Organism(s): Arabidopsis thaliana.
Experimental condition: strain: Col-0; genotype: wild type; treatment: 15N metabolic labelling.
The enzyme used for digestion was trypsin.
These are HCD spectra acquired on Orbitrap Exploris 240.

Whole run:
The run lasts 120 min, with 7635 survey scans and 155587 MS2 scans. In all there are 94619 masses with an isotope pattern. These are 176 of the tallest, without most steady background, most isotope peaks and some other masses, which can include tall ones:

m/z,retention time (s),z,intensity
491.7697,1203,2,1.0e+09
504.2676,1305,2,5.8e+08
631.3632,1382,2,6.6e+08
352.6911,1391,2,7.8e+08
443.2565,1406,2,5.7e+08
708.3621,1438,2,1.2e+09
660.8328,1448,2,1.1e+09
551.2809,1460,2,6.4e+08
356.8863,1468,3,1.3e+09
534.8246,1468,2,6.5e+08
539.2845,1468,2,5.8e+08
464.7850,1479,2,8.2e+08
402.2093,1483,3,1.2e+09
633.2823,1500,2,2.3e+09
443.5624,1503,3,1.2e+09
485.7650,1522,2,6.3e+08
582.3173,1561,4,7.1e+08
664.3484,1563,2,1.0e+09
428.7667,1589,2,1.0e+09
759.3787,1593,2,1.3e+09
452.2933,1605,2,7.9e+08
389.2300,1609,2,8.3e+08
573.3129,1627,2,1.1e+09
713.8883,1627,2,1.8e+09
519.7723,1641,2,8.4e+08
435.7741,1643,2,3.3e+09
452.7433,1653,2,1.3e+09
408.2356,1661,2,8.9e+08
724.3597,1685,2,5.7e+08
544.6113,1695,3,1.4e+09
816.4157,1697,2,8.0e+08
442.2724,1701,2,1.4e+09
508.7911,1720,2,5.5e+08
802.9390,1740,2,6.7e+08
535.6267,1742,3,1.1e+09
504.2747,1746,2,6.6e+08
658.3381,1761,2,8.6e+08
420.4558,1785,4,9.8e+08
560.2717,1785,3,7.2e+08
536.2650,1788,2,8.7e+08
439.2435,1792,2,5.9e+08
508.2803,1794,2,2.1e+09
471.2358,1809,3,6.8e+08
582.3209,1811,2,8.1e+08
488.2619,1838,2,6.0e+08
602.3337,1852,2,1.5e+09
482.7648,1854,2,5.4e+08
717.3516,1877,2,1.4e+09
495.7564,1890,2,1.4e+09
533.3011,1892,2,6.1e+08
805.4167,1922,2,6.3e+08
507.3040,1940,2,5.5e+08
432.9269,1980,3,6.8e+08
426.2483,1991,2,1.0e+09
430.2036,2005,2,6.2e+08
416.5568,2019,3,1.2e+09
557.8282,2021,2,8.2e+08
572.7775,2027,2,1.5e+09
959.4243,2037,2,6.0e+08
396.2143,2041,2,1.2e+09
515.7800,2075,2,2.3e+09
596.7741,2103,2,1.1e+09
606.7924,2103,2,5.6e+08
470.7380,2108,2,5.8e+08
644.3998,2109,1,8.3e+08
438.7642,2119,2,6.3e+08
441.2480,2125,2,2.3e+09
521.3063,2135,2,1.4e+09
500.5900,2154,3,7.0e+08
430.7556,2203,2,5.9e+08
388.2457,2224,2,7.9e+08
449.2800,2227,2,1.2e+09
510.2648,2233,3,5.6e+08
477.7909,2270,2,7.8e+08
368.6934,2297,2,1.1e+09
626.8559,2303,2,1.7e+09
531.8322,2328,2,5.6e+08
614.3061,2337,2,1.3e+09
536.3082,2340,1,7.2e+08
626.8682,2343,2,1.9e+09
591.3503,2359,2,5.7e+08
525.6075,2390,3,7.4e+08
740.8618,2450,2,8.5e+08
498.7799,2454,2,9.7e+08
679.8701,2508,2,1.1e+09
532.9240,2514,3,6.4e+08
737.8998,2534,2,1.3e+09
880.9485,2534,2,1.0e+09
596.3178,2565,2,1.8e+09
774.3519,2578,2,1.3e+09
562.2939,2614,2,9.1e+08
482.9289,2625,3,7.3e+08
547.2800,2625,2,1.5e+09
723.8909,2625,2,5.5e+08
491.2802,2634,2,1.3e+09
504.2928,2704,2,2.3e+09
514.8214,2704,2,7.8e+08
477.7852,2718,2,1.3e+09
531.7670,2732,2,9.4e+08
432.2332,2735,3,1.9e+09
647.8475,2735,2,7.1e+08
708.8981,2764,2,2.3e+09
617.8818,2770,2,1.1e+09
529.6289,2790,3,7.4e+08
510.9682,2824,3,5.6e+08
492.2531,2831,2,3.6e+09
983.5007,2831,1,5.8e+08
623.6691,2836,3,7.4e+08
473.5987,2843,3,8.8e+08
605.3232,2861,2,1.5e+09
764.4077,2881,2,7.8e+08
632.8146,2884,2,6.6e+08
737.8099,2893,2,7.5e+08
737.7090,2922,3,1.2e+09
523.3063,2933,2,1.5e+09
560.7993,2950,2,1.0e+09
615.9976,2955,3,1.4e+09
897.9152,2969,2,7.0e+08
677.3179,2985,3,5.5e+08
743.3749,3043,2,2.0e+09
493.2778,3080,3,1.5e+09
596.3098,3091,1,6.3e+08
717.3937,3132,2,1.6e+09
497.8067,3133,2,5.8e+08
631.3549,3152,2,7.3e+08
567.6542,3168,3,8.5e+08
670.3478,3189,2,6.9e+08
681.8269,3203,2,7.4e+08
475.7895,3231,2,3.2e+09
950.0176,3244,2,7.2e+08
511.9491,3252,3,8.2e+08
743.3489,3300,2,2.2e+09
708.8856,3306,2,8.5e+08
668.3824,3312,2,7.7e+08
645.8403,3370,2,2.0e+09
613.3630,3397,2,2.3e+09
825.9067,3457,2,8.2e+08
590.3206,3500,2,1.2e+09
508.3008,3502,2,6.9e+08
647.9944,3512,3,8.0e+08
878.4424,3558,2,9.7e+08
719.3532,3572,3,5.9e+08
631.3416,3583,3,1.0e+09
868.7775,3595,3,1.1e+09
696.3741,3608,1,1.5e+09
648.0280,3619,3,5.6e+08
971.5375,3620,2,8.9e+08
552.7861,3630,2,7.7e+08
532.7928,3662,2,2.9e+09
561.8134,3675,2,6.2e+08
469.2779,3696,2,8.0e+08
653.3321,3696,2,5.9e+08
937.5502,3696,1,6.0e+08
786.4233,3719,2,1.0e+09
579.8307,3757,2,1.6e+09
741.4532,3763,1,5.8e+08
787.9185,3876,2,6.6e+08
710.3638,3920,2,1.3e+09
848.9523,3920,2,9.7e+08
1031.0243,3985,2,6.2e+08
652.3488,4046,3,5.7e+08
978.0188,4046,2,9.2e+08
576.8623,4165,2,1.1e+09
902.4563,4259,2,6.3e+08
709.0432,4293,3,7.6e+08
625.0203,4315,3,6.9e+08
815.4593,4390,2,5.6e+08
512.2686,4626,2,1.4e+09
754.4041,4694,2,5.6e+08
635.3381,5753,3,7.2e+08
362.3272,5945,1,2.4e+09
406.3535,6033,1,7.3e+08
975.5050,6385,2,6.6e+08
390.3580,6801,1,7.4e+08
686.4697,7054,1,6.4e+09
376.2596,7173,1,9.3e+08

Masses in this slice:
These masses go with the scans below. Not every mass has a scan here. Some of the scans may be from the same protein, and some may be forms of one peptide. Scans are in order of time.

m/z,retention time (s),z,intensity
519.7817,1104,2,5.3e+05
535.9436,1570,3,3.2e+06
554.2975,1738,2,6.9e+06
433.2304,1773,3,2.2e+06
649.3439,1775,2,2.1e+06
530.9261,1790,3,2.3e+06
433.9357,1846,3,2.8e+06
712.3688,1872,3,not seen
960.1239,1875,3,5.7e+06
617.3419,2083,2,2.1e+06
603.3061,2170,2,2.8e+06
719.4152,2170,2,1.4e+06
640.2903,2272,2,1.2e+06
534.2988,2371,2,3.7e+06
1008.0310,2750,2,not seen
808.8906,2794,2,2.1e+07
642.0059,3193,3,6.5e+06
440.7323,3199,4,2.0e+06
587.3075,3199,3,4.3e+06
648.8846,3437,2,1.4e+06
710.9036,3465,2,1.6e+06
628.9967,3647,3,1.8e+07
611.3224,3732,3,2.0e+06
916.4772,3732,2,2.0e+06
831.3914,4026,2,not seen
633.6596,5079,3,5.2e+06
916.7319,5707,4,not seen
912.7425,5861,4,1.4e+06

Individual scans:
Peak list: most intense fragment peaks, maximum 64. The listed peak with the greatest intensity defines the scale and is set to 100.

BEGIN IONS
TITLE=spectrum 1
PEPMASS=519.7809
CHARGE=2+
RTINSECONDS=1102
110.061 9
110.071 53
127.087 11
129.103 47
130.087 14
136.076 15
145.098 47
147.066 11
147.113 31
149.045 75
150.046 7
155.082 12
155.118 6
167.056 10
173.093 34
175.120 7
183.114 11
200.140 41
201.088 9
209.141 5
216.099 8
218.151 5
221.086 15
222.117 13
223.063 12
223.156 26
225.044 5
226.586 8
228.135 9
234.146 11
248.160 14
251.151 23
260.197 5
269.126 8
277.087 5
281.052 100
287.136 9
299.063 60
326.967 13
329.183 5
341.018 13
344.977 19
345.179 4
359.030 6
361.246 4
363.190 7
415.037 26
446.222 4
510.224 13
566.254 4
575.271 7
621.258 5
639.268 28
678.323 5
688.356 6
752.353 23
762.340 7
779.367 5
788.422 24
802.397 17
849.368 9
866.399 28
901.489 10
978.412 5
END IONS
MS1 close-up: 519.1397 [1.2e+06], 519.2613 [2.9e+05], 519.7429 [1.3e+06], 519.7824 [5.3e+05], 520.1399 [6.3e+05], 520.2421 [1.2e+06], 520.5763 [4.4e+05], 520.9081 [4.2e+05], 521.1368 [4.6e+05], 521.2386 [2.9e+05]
ID: HLGTGPDTLK
Assignment confidence: confident, 99%
Alternatives: none close
Annotation: 110.071 (H immonium); 129.103 (y1-H2O+); 147.113 (y1+); 223.156 (a2+); 788.422 (y8+); 251.151 (b2+); 130.087 (y1-NH3+); 260.197 (y2+); 779.367 (b8+); 678.323 (b7+); 361.246 (y3+)
Apparently also in the isolation window: ATNLEM[Oxidation]ESK, charge 2, m/z 519.74; its peaks: 173.093 (b2+); 234.146 (y2+); 287.136 (b3+); 363.190 (y3+); 510.224 (y4+); 639.268 (y5+); 752.353 (y6+); 866.399 (y7+)

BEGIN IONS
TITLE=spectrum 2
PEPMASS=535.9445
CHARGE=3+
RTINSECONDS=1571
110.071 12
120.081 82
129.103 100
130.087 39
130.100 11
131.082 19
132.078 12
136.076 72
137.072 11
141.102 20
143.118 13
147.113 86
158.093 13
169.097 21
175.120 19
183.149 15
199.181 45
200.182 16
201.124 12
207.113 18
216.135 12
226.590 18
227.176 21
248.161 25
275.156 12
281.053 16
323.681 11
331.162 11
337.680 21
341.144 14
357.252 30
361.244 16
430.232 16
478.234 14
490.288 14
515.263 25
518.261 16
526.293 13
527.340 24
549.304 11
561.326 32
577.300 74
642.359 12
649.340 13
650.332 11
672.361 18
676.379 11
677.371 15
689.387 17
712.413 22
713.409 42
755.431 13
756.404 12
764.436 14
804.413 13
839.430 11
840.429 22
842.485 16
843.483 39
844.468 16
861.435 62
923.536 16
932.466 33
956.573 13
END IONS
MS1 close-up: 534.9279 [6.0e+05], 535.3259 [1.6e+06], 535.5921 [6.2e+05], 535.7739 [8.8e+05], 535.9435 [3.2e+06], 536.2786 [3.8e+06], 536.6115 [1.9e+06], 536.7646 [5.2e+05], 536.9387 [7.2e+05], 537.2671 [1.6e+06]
ID: SKDVFPAGDQAEITK
Assignment confidence: confident, 99%
Alternatives: none close
Annotation: 129.103 (y1-H2O+); 147.113 (y1+); 120.081 (F immonium); 577.300 (b5+); 861.435 (y8+); 130.087 (y1-NH3+); 932.466 (y9+); 561.326 (y5+); 248.161 (y2+); 515.263 (y10++); 337.680 (b6++); 672.361 (y6-NH3+); 689.387 (y6+); 361.244 (y3+); 430.232 (b4+); 490.288 (y4+); 341.144 (internal-PAGD); 804.413 (y7+); 216.135 (b2+); 549.304 (a5+); 331.162 (b3+)

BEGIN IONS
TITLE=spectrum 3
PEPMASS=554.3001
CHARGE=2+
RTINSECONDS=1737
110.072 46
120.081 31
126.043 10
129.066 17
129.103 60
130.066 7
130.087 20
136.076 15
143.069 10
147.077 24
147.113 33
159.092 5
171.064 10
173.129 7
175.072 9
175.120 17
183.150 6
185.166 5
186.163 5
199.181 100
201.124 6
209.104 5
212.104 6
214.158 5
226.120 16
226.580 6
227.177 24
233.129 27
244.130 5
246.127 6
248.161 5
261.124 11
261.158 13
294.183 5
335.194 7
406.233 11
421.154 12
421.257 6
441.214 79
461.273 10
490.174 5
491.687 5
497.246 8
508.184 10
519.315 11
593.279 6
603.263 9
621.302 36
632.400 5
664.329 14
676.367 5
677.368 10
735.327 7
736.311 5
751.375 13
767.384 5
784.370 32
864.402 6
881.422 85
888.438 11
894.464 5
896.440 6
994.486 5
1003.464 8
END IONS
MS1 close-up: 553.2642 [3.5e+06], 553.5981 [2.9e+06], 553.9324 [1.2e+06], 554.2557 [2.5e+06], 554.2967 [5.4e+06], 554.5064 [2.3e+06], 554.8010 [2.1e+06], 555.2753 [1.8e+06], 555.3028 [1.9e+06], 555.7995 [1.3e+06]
ID: ILPYC[Carbamidomethyl]SINK
Assignment confidence: confident, 99%
Alternatives: none close
Annotation: 199.181 (a2+); 881.422 (y7+); 441.214 (y7++); 129.103 (y1-H2O+); 621.302 (y5+); 147.113 (y1+); 784.370 (y6+); 233.129 (internal-PY-CO); 227.177 (b2+); 130.087 (y1-NH3+); 136.076 (Y immonium); 261.158 (y2+); 421.154 (internal-PYC[Carbamidomethyl]); 261.124 (internal-PY); 508.184 (internal-PYC[Carbamidomethyl]S); 461.273 (y4+); 173.129 (internal-SI-CO); 201.124 (internal-SI); 864.402 (y7-NH3+); 244.130 (y2-NH3+)

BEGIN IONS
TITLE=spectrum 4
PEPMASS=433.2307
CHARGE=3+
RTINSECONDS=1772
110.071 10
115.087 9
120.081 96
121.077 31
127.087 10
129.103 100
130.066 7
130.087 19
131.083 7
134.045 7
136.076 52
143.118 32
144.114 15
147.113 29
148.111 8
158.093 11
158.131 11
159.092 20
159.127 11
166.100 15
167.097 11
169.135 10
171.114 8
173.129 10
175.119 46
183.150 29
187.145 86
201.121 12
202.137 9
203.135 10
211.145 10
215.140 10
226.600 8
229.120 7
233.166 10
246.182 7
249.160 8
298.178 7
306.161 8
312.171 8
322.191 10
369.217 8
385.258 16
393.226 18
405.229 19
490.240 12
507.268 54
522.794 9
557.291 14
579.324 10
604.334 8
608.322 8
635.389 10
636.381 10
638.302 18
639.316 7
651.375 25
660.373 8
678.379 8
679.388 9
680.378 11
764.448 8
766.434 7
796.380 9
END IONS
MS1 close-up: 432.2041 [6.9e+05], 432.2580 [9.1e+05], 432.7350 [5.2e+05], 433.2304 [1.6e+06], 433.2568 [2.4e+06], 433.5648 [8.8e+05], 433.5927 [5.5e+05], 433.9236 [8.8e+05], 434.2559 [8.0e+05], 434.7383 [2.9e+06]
ID: YKPISAMNAFR
Assignment confidence: confident, 99%
Alternatives: none close
Annotation: 120.081 (F immonium); 507.268 (y4+); 136.076 (Y immonium); 175.119 (y1+); 393.226 (y3+); 490.240 (y4-NH3+); 158.093 (y1-NH3+); 322.191 (y2+); 796.380 (y7+); 369.217 (internal-PISA); 660.373 (b6+); 298.178 (internal-PIS)

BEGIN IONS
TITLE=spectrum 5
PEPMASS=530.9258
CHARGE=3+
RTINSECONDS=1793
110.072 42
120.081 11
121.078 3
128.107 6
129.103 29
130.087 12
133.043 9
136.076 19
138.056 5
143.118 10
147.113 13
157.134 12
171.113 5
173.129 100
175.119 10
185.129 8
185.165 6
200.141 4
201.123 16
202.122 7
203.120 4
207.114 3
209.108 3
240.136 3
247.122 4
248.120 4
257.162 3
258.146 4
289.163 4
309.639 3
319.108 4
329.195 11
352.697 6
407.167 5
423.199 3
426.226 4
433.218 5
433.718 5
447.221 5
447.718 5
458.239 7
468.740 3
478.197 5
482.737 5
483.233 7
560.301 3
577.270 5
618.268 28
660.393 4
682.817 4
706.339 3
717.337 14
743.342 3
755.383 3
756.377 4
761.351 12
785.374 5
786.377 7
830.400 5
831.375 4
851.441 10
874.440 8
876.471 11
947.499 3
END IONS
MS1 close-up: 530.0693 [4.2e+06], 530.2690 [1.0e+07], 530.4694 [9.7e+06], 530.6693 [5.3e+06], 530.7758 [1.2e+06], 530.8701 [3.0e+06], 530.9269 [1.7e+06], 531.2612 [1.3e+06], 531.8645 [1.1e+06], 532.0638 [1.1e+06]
ID: LKMDGSEIVC[Carbamidomethyl]EGPR
Assignment confidence: fairly confident, 90%
Alternatives: none close
Annotation: 618.268 (y5+); 717.337 (y6+); 761.351 (b7+); 329.195 (y3+); 175.119 (y1+); 133.043 (C(cam) immonium); 874.440 (b8+); 458.239 (y4+); 743.342 (b7-H2O+); 309.639 (y5++)

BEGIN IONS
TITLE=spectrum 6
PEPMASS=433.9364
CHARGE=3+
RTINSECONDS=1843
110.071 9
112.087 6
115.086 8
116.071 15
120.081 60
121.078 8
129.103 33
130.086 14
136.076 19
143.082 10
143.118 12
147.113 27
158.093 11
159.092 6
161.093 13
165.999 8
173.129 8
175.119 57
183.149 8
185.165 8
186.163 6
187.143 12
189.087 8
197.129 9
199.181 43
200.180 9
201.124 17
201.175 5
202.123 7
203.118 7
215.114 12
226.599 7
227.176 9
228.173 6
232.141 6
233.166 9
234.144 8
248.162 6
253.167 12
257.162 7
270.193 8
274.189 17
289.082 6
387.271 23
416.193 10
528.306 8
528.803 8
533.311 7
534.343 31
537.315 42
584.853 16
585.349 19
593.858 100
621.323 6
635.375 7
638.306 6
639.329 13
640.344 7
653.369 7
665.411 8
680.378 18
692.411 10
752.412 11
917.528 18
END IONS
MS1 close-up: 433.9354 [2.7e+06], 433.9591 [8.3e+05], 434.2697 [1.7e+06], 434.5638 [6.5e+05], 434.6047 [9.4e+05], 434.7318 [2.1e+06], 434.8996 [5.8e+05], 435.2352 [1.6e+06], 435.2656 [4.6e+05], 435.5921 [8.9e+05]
ID: ILRPQGTFIVR
Assignment confidence: confident, 99%
Alternatives: none close
Annotation: 593.858 (y10++); 120.081 (F immonium); 175.119 (y1+); 199.181 (a2+); 537.315 (y9++); 534.343 (y4+); 387.271 (y3+); 585.349 (y10-NH3++); 917.528 (y8+); 274.189 (y2+); 584.853 (y10-H2O++); 158.093 (y1-NH3+); 692.411 (y6+); 227.176 (b2+); 270.193 (internal-LR); 528.803 (y9-NH3++); 528.306 (y9-H2O++); 665.411 (b6+); 257.162 (y2-NH3+); 112.087 (R-NH3 immonium)

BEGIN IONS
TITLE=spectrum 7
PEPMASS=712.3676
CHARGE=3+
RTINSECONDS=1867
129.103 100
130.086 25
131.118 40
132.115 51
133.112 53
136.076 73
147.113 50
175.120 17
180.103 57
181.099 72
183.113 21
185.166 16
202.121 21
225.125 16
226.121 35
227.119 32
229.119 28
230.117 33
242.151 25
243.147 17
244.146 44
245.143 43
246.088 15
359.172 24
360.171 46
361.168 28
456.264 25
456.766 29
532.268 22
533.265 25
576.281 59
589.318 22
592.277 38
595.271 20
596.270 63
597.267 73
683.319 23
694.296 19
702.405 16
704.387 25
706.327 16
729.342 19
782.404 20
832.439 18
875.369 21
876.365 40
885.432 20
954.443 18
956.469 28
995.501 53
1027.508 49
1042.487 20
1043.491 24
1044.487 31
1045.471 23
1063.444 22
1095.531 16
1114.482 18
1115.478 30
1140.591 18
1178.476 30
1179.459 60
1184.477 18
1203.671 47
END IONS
ID: KDELNEVGAAIYQKPMSNK
Assignment confidence: confident, 99%
Alternatives: none close
Annotation: 129.103 (y1-H2O+); 136.076 (Y immonium); 576.281 (y5+); 995.501 (y8+); 147.113 (y1+); 1027.508 (b10+); 226.121 (b2-H2O+); 956.469 (b9+); 130.086 (y1-NH3+); 885.432 (b8+); 729.342 (b6+); 1140.591 (b11+); 832.439 (y7+); 243.147 (y2-H2O+)

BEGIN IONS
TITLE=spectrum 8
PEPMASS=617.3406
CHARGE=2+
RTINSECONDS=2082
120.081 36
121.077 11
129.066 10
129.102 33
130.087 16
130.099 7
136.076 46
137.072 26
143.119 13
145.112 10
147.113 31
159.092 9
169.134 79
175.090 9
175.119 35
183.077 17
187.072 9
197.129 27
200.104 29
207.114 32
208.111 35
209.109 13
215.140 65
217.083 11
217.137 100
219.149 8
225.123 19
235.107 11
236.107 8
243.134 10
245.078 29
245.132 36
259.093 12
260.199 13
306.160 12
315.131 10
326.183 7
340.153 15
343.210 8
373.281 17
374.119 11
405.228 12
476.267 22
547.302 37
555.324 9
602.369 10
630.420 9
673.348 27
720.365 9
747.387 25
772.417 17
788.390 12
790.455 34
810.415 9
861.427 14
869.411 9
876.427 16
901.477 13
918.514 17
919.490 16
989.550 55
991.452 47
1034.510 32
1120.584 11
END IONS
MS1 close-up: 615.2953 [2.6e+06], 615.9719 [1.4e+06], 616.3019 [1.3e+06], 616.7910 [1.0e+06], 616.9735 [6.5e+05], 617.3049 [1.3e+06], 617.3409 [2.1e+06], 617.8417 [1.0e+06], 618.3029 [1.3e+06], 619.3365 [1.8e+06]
ID: IMAQC[Carbamidomethyl]SAVLLK
Assignment confidence: confident, 99%
Alternatives: none close
Annotation: 217.137 (a2+); 989.550 (y9+); 245.132 (b2+); 790.455 (y7+); 129.102 (y1-H2O+); 147.113 (y1+); 373.281 (y3+); 918.514 (y8+); 130.087 (y1-NH3+); 260.199 (y2+); 901.477 (y8-NH3+); 1120.584 (y10+); 630.420 (y6+)

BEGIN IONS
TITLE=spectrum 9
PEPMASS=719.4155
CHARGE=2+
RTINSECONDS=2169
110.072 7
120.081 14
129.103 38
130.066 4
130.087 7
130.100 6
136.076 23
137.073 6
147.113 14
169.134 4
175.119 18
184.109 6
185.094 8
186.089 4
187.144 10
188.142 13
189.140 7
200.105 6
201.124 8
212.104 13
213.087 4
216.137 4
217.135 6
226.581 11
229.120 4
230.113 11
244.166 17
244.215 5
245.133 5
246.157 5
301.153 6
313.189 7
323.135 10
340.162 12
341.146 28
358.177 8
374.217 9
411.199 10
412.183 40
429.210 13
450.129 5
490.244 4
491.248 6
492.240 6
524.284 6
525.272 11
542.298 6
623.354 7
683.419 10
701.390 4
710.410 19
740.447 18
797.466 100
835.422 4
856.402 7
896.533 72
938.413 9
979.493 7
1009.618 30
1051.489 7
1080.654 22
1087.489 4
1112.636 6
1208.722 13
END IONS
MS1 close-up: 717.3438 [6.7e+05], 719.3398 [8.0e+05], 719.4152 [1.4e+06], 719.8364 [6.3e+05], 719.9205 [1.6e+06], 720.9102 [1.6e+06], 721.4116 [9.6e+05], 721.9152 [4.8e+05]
ID: QTQALVGGPLVQAR
Assignment confidence: confident, 99%
Alternatives: none close
Annotation: 797.466 (y8+); 896.533 (y9+); 412.183 (b4-NH3+); 1009.618 (y10+); 341.146 (b3-NH3+); 1080.654 (y11+); 710.410 (precursor-H2O++); 175.119 (y1+); 740.447 (y7+); 212.104 (b2-H2O+); 429.210 (b4+); 1208.722 (y12+); 340.162 (b3-H2O+); 525.272 (b5-NH3+); 230.113 (b2+); 411.199 (b4-H2O+); 683.419 (y6+); 374.217 (y3+); 358.177 (b3+); 313.189 (internal-QAL); 623.354 (b6-H2O+); 200.105 (internal-QA); 301.153 (internal-TQA); 524.284 (b5-H2O+); 542.298 (b5+); 246.157 (y2+); 835.422 (b9-NH3+); 213.087 (b2-NH3+)

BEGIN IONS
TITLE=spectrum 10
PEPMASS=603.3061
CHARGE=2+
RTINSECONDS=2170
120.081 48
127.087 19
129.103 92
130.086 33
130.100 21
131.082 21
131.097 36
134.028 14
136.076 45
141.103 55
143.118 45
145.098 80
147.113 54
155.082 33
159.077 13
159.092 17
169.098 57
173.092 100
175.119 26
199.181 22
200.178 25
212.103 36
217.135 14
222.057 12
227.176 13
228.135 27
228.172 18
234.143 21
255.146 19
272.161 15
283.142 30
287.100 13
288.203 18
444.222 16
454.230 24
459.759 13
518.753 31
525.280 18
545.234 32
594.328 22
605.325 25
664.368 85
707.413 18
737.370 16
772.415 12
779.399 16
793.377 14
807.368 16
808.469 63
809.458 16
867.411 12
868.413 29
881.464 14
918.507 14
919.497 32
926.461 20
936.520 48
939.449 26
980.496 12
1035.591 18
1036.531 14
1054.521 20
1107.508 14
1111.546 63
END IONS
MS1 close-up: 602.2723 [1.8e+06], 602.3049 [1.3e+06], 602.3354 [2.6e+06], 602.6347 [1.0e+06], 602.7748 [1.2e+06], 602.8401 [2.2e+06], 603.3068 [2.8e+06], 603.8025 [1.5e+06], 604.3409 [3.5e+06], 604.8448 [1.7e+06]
ID: GIPAMSNVMGTK
Assignment confidence: tentative, 60%
Alternatives: LPQFDEELSK [doubtful, 10%]
The fragments do not clearly separate these candidates.
Annotation (first sequence): 129.103 (y1-H2O+); 147.113 (y1+); 143.118 (a2+); 130.086 (y1-NH3+); 867.411 (y8+)

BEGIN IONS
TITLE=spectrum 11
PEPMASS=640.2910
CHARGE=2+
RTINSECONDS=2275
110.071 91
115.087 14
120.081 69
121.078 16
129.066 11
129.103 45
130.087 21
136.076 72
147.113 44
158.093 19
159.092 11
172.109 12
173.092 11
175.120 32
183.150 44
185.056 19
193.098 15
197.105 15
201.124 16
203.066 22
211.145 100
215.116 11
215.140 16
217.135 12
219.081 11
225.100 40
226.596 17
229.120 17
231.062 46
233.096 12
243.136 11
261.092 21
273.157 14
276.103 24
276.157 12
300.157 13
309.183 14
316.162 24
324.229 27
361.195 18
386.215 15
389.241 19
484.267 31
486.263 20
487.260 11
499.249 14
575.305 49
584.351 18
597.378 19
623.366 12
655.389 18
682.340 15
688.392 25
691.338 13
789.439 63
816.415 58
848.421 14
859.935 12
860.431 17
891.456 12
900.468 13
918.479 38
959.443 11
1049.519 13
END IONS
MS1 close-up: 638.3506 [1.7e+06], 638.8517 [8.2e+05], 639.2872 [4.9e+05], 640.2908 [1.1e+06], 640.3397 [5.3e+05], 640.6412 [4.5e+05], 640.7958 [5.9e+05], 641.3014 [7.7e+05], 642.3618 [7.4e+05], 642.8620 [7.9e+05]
ID: DDMETIGEIEK
Assignment confidence: confident, 99%
Alternatives: none close
Annotation: 789.439 (y7+); 575.305 (y5+); 231.062 (b2+); 129.103 (y1-H2O+); 147.113 (y1+); 918.479 (y8+); 688.392 (y6+); 203.066 (a2+); 130.087 (y1-NH3+); 389.241 (y3+); 386.215 (y7-H2O++); 900.468 (y8-H2O+); 300.157 (internal-IGE); 1049.519 (y9+); 276.157 (y2+)

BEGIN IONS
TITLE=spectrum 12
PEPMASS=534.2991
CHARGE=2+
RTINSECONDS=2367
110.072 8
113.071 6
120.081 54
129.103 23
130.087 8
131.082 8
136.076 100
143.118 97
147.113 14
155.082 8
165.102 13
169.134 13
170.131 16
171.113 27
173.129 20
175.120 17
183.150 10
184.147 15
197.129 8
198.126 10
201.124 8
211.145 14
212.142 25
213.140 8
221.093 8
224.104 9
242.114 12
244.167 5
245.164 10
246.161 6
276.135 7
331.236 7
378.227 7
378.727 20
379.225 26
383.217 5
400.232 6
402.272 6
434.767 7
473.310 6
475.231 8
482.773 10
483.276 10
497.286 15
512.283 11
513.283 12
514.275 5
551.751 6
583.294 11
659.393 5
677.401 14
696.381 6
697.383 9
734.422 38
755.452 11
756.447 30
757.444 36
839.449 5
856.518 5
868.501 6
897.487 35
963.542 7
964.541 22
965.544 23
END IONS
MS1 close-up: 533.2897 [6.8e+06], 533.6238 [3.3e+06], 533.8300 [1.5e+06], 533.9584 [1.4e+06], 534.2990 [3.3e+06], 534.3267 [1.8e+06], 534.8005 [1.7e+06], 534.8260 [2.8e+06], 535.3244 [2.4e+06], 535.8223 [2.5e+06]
ID: AVYGGFAAALK
Assignment confidence: confident, 99%
Alternatives: none close
Annotation: 136.076 (Y immonium); 143.118 (a2+); 120.081 (F immonium); 734.422 (y8+); 897.487 (y9+); 171.113 (b2+); 129.103 (y1-H2O+); 147.113 (y1+); 677.401 (y7+); 221.093 (internal-YG); 130.087 (y1-NH3+); 276.135 (internal-GFA); 331.236 (y3+); 402.272 (y4+); 473.310 (y5+)
Apparently also in the isolation window: GTTVFQPGLLAEAHR, charge 3, m/z 532.96; its peaks: 175.120 (y1+); 383.217 (y3+); 583.294 (y5+); 696.381 (y6+); 963.542 (y9+)

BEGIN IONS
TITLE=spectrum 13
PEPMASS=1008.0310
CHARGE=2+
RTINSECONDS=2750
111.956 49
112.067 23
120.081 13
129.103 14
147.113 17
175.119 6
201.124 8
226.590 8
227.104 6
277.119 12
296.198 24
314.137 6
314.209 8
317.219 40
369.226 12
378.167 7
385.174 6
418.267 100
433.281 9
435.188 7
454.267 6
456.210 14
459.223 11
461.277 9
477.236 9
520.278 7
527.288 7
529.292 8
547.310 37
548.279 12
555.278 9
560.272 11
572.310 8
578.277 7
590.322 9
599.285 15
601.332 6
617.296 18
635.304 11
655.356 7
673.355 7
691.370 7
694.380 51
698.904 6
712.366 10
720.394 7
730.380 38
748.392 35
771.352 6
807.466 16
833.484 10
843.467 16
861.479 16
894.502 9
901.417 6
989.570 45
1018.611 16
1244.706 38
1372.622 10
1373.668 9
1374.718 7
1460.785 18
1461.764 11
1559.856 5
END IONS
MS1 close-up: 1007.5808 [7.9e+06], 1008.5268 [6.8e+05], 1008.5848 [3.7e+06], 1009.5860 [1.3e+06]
ID: PESAAVSEPEPPTQILPPR
Assignment confidence: confident, 99%
Alternatives: none close
Annotation: 1244.706 (y11+); 1460.785 (y13+); 807.466 (y7-NH3+); 1018.611 (y9+); 456.210 (b5+); 369.226 (y3+); 555.278 (b6+); 527.288 (a6+); 227.104 (b2+); 314.137 (b3+); 385.174 (b4+); 771.352 (b8+); 175.119 (y1+); 1559.856 (y14+)

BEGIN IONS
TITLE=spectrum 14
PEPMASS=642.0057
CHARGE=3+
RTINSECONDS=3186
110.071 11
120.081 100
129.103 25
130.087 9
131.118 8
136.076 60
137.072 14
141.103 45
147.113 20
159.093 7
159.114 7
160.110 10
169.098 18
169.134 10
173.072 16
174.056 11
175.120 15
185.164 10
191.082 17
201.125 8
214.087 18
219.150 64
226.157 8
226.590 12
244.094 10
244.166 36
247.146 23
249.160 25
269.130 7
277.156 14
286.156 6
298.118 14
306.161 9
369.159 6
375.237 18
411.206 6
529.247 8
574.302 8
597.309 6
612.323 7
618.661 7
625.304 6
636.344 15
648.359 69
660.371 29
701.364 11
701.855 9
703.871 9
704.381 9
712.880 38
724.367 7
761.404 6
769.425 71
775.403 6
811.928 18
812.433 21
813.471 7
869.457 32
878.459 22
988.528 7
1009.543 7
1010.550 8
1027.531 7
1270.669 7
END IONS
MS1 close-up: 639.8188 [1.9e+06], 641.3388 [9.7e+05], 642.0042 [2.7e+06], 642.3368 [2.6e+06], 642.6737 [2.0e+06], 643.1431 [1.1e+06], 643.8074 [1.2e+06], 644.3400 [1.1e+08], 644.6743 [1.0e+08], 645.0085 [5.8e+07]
ID: FVYLMGADDVNVDKIPK
Assignment confidence: fairly confident, 90%
Alternatives: none close
Annotation: 120.081 (F immonium); 219.150 (a2+); 136.076 (Y immonium); 244.166 (y2+); 129.103 (y1-H2O+); 247.146 (b2+); 147.113 (y1+); 701.364 (y13++); 244.094 (internal-GAD); 130.087 (y1-NH3+); 226.157 (y2-H2O+); 1010.550 (y9-NH3+); 813.471 (y7+); 1270.669 (y12+)

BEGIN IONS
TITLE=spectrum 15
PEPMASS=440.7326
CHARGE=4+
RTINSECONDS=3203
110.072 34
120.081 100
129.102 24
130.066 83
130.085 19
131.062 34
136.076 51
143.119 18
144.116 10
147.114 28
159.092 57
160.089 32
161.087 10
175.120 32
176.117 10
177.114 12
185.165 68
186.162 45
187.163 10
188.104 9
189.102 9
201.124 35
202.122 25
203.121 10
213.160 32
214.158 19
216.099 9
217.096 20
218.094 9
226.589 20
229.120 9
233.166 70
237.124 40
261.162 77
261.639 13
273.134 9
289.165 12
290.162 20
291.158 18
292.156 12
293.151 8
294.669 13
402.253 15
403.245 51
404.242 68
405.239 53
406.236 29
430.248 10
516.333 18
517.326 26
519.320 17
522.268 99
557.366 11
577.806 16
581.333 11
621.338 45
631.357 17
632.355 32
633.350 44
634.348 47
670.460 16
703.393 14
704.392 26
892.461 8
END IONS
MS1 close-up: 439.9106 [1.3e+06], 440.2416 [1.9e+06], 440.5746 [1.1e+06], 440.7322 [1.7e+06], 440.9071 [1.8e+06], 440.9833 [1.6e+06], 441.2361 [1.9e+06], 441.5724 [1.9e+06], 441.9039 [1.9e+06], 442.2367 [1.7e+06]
ID: TYDLLHADHLFSSLK
Assignment confidence: fairly confident, 90%
Alternatives: none close
Annotation: 120.081 (F immonium); 136.076 (Y immonium); 634.348 (y11++); 237.124 (a2+); 110.072 (H immonium); 147.114 (y1+); 129.102 (y1-H2O+); 130.085 (y1-NH3+); 577.806 (y10++); 581.333 (y5+)

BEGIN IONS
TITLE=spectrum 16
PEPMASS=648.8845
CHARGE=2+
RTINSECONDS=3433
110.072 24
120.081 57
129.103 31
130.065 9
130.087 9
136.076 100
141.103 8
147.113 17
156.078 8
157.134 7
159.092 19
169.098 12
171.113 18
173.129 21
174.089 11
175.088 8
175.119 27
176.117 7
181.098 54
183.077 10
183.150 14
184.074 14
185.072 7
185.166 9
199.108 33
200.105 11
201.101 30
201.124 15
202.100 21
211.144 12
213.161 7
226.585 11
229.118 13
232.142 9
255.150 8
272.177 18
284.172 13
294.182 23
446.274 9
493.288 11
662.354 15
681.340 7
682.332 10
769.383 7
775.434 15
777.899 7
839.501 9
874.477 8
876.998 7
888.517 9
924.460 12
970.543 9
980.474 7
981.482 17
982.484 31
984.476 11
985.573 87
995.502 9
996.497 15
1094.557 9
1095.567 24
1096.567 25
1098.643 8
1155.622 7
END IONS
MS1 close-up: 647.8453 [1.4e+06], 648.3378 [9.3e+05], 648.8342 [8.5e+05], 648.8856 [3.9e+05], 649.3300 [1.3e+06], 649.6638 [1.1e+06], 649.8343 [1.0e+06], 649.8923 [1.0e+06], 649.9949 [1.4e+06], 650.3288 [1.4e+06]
ID: PTLPLLTDSALR
Assignment confidence: confident, 99%
Alternatives: none close
Annotation: 985.573 (y9+); 181.098 (b2-H2O+); 199.108 (b2+); 175.119 (y1+); 294.182 (b3-H2O+); 171.113 (a2+); 662.354 (y6+); 775.434 (y7+); 493.288 (y9++); 888.517 (y8+); 446.274 (y4+)

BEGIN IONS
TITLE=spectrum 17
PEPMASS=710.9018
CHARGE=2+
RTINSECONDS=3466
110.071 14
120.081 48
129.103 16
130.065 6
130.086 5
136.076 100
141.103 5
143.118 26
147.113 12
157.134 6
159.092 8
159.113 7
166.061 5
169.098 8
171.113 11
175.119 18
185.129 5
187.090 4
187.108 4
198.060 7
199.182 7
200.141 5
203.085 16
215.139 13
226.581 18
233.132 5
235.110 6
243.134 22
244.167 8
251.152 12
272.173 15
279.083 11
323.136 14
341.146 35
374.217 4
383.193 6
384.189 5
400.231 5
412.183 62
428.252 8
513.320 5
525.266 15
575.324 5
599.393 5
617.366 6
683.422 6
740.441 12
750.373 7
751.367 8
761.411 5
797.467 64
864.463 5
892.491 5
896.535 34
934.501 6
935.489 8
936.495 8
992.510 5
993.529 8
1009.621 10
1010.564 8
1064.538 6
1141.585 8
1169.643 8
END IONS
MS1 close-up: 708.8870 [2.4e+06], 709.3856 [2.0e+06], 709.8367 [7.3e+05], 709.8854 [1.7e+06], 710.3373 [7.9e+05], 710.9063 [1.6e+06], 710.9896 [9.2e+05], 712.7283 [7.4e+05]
Against scan 9, this peptide measures about 17.03 Da lighter. Shared peaks include scan 9's y1+, y3+, y6+, y7+, y8+, y9+ and y10+. Shifted by that mass: scan 9's b3+ to 341.146, b4+ to 412.183, b5+ to 525.266.
ID: [Gln->pyro-Glu]-QTQALVGGPLVQAR
Assignment confidence: confident, 99%
Alternatives: none close
Annotation: 797.467 (y8+); 412.183 (b4+); 341.146 (b3+); 896.535 (y9+); 175.119 (y1+); 525.266 (b5+); 323.136 (b3-H2O+); 740.441 (y7+); 1009.621 (y10+); 683.422 (y6+); 384.189 (a4+); 374.217 (y3+)

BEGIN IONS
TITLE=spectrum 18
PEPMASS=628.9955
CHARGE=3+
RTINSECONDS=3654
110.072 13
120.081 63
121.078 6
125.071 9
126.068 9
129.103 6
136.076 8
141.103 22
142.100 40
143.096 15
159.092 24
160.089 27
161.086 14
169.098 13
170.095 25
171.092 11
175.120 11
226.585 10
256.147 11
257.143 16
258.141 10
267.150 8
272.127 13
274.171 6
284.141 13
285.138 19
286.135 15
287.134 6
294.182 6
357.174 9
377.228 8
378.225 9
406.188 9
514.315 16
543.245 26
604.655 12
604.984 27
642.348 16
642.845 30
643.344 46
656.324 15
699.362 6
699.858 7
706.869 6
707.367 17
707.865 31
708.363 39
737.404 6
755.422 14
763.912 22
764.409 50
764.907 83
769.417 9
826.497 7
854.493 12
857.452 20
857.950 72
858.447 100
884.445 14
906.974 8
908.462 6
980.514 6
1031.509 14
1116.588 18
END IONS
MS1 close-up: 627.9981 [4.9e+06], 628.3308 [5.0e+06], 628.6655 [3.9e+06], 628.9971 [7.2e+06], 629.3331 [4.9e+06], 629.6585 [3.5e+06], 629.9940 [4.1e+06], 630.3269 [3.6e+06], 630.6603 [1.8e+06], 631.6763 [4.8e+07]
ID: RLPFPGSVFDLIHC[Carbamidomethyl]AR
Assignment confidence: fairly confident, 90%
Alternatives: none close
Annotation: 120.081 (F immonium); 543.245 (y4+); 1116.588 (b10+); 514.315 (b4+); 884.445 (y7+); 755.422 (b7+); 1031.509 (y8+); 272.127 (y4++); 110.072 (H immonium); 854.493 (b8+); 175.120 (y1+); 769.417 (y6+); 406.188 (y3+); 826.497 (a8+)

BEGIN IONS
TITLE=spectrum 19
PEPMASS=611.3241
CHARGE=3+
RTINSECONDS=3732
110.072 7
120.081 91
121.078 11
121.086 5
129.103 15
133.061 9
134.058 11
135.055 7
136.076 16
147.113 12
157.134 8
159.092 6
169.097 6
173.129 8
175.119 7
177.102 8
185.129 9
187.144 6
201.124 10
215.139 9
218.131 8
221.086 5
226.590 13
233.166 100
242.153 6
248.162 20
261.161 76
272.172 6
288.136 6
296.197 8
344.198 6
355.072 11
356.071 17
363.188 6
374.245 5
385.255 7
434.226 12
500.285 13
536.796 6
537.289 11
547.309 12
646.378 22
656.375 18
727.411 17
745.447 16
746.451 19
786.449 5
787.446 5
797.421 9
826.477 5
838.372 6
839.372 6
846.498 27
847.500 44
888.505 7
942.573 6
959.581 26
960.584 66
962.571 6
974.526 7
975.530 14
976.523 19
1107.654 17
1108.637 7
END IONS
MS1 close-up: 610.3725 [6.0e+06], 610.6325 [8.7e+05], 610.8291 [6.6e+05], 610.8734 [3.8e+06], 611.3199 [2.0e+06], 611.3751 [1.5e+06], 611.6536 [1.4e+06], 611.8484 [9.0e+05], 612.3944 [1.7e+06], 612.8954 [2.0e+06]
ID: GFTVLQAC[Carbamidomethyl]EVAGVDIPR
Assignment confidence: fairly confident, 90%
Alternatives: none close
Annotation: 120.081 (F immonium); 656.375 (y6+); 727.411 (y7+); 500.285 (y4+); 177.102 (a2+); 385.255 (y3+); 175.119 (y1+); 272.172 (y2+); 288.136 (b3-H2O+); 826.477 (y8+); 121.086 (F immonium 13C)
Apparently also in the isolation window: IFLTVVLADTK, charge 2, m/z 610.36; its peaks: 147.113 (y1+); 248.162 (y2+); 261.161 (b2+); 363.188 (y3+); 374.245 (b3+); 434.226 (y4+); 547.309 (y5+); 646.378 (y6+); 745.447 (y7+); 846.498 (y8+); 959.581 (y9+)

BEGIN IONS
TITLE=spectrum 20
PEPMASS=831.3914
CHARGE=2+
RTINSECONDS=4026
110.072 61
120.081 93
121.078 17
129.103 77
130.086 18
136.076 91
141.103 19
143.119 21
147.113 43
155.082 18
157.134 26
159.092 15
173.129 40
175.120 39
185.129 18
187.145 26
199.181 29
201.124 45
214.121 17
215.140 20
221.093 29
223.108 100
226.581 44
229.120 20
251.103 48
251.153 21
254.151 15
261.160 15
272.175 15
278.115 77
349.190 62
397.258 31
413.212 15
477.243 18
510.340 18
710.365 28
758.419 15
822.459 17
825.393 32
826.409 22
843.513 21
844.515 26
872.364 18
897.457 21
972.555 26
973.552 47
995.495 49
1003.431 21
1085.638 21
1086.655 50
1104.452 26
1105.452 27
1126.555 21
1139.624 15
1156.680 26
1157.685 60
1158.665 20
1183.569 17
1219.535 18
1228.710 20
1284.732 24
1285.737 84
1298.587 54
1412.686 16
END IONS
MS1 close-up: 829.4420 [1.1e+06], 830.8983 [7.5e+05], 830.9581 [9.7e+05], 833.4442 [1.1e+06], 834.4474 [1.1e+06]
ID: SYLN[Deamidated]GMGIDWSYVR
Assignment confidence: fairly confident, 90%
Alternatives: none close
Annotation: 223.108 (a2+); 136.076 (Y immonium); 1298.587 (y11+); 995.495 (y8+); 251.103 (b2+); 175.120 (y1+); 825.393 (y6+); 710.365 (y5+); 1183.569 (y10+); 159.092 (W immonium)

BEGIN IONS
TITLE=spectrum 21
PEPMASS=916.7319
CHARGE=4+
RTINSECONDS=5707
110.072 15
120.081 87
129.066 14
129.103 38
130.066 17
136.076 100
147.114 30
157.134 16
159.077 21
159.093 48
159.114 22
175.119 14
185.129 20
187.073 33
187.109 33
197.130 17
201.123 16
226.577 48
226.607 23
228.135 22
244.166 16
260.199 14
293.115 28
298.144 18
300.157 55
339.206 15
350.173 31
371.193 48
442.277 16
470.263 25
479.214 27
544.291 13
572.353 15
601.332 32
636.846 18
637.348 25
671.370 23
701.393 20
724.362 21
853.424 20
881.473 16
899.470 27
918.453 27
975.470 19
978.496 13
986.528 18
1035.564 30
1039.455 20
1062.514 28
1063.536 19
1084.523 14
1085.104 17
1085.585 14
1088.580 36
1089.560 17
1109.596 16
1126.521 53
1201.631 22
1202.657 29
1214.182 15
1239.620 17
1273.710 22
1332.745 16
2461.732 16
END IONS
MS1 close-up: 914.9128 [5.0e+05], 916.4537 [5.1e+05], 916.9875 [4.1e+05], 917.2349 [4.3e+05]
ID: DALAVVGDIIHQVKPDEIVGVAGQLSDAESMM[Oxidation]VLK
Assignment confidence: tentative, 45%
Alternatives: DALAVVGDIIHQVKPDEIVGVAGQLSDAESM[Oxidation]MVLK [tentative, 45%]
Localization is not certain.
Annotation (first sequence): 300.157 (b3+); 1126.521 (y10+); 371.193 (b4+); 129.103 (y1-H2O+); 187.073 (b2+); 147.114 (y1+); 1035.564 (b20++); 1062.514 (y10-CH4SO+); 637.348 (y5+); 470.263 (b5+); 228.135 (internal-GVA); 159.077 (a2+); 724.362 (y6+); 853.424 (y7+); 1085.104 (b21++); 1239.620 (y11+); 110.072 (H immonium); 260.199 (y2+)

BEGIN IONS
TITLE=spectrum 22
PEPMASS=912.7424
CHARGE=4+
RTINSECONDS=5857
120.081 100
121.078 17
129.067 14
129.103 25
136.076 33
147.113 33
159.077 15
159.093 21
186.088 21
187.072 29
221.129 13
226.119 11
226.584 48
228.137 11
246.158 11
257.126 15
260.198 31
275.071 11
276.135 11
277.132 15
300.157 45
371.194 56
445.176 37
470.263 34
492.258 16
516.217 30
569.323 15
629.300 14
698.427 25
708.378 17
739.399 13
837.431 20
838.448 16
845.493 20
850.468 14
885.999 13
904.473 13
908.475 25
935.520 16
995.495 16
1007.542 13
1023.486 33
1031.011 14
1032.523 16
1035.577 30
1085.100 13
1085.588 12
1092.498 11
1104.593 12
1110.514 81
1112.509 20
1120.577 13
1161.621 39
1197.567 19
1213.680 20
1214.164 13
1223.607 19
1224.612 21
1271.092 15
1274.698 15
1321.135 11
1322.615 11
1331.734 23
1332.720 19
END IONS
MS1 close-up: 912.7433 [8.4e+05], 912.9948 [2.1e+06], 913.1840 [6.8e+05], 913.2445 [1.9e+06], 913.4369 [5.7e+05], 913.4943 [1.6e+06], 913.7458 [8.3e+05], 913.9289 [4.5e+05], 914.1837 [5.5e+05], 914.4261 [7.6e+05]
ID: DALAVVGDIIHQVKPDEIVGVAGQLSDAESMMVLK
Assignment confidence: confident, 99%
Alternatives: none close
Annotation: 1110.514 (y10+); 371.194 (b4+); 300.157 (b3+); 470.263 (b5+); 147.113 (y1+); 1023.486 (y9+); 260.198 (y2+); 1035.577 (b20++); 187.072 (b2+); 129.103 (y1-H2O+); 1331.734 (b13+); 1224.612 (y11+ 13C); 837.431 (y7+); 1223.607 (y11+); 708.378 (y6+); 569.323 (b6+); 159.077 (a2+); 257.126 (internal-AGQ); 1085.100 (b21++); 1092.498 (y10-H2O+); 228.137 (internal-GVA)

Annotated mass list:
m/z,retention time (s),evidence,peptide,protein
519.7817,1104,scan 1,HLGTGPDTLK,EMB1467
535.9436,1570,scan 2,SKDVFPAGDQAEITK,At1g29470
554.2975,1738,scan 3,ILPYC[Carbamidomethyl]SINK,PGRL1B
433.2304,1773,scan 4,YKPISAMNAFR,STR4A
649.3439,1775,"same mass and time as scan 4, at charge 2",YKPISAMNAFR,STR4A
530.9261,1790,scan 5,LKMDGSEIVC[Carbamidomethyl]EGPR,PGRL1B
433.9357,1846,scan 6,ILRPQGTFIVR,At1g29470
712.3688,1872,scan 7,KDELNEVGAAIYQKPMSNK,At1g29470
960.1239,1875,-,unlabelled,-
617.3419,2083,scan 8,IMAQC[Carbamidomethyl]SAVLLK,EMB1467
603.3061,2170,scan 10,GIPAMSNVMGTK (uncertain),"At1g29470, if the peptide is right"
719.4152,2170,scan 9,QTQALVGGPLVQAR,HP30-2
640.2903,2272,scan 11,DDMETIGEIEK,At1g29470
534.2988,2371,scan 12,AVYGGFAAALK,At1g29470 (or a close relative)
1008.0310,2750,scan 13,PESAAVSEPEPPTQILPPR,EMB1467
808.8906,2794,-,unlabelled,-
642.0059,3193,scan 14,FVYLMGADDVNVDKIPK,EMB1467
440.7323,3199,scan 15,TYDLLHADHLFSSLK,At1g29470
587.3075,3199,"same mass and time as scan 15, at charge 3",TYDLLHADHLFSSLK,At1g29470
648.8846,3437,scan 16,PTLPLLTDSALR,HP30-2
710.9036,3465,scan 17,[Gln->pyro-Glu]-QTQALVGGPLVQAR,HP30-2
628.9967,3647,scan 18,RLPFPGSVFDLIHC[Carbamidomethyl]AR,At1g29470 (or a close relative)
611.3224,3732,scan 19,GFTVLQAC[Carbamidomethyl]EVAGVDIPR,EMB1467
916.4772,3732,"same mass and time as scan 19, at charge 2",GFTVLQAC[Carbamidomethyl]EVAGVDIPR,EMB1467
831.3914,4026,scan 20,SYLN[Deamidated]GMGIDWSYVR,At1g29470
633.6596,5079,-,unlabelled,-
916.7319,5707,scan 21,DALAVVGDIIHQVKPDEIVGVAGQLSDAESMM[Oxidation]VLK (site uncertain),EMB1467
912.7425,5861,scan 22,DALAVVGDIIHQVKPDEIVGVAGQLSDAESMMVLK,EMB1467

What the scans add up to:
- Scans 1, 8, 13, 14, 19, 21 and 22: 6 peptides of NADH dehydrogenase [ubiquinone] iron-sulfur protein 1, mitochondrial (EMB1467, Q9FGI6). These scans cover residues 39-57, 88-104, 363-397, 484-493, 580-596 and 734-744 of its 748 residues.
- Scans 2, 6, 7, 11, 12, 15, 18 and 20: 8 peptides of Probable methyltransferase PMT24 (At1g29470, Q6NPR7). These scans cover residues 197-211, 421-436, 499-517, 606-619, 626-636, 679-693 and 708-729 of its 770 residues. 2 of the peptides could also come from a close relative. Scan 10 may belong here too.
- Scans 3 and 5: 2 peptides of PGR5-like protein 1B, chloroplastic (PGRL1B, Q8GYC7). These scans cover residues 67-75 and 158-171 of its 313 residues.
- Scans 9, 16 and 17: 2 peptides of Chloroplastic import inner membrane translocase subunit HP30-2 (HP30-2, Q9FLT9). These scans cover residues 94-107 and 218-229 of its 259 residues.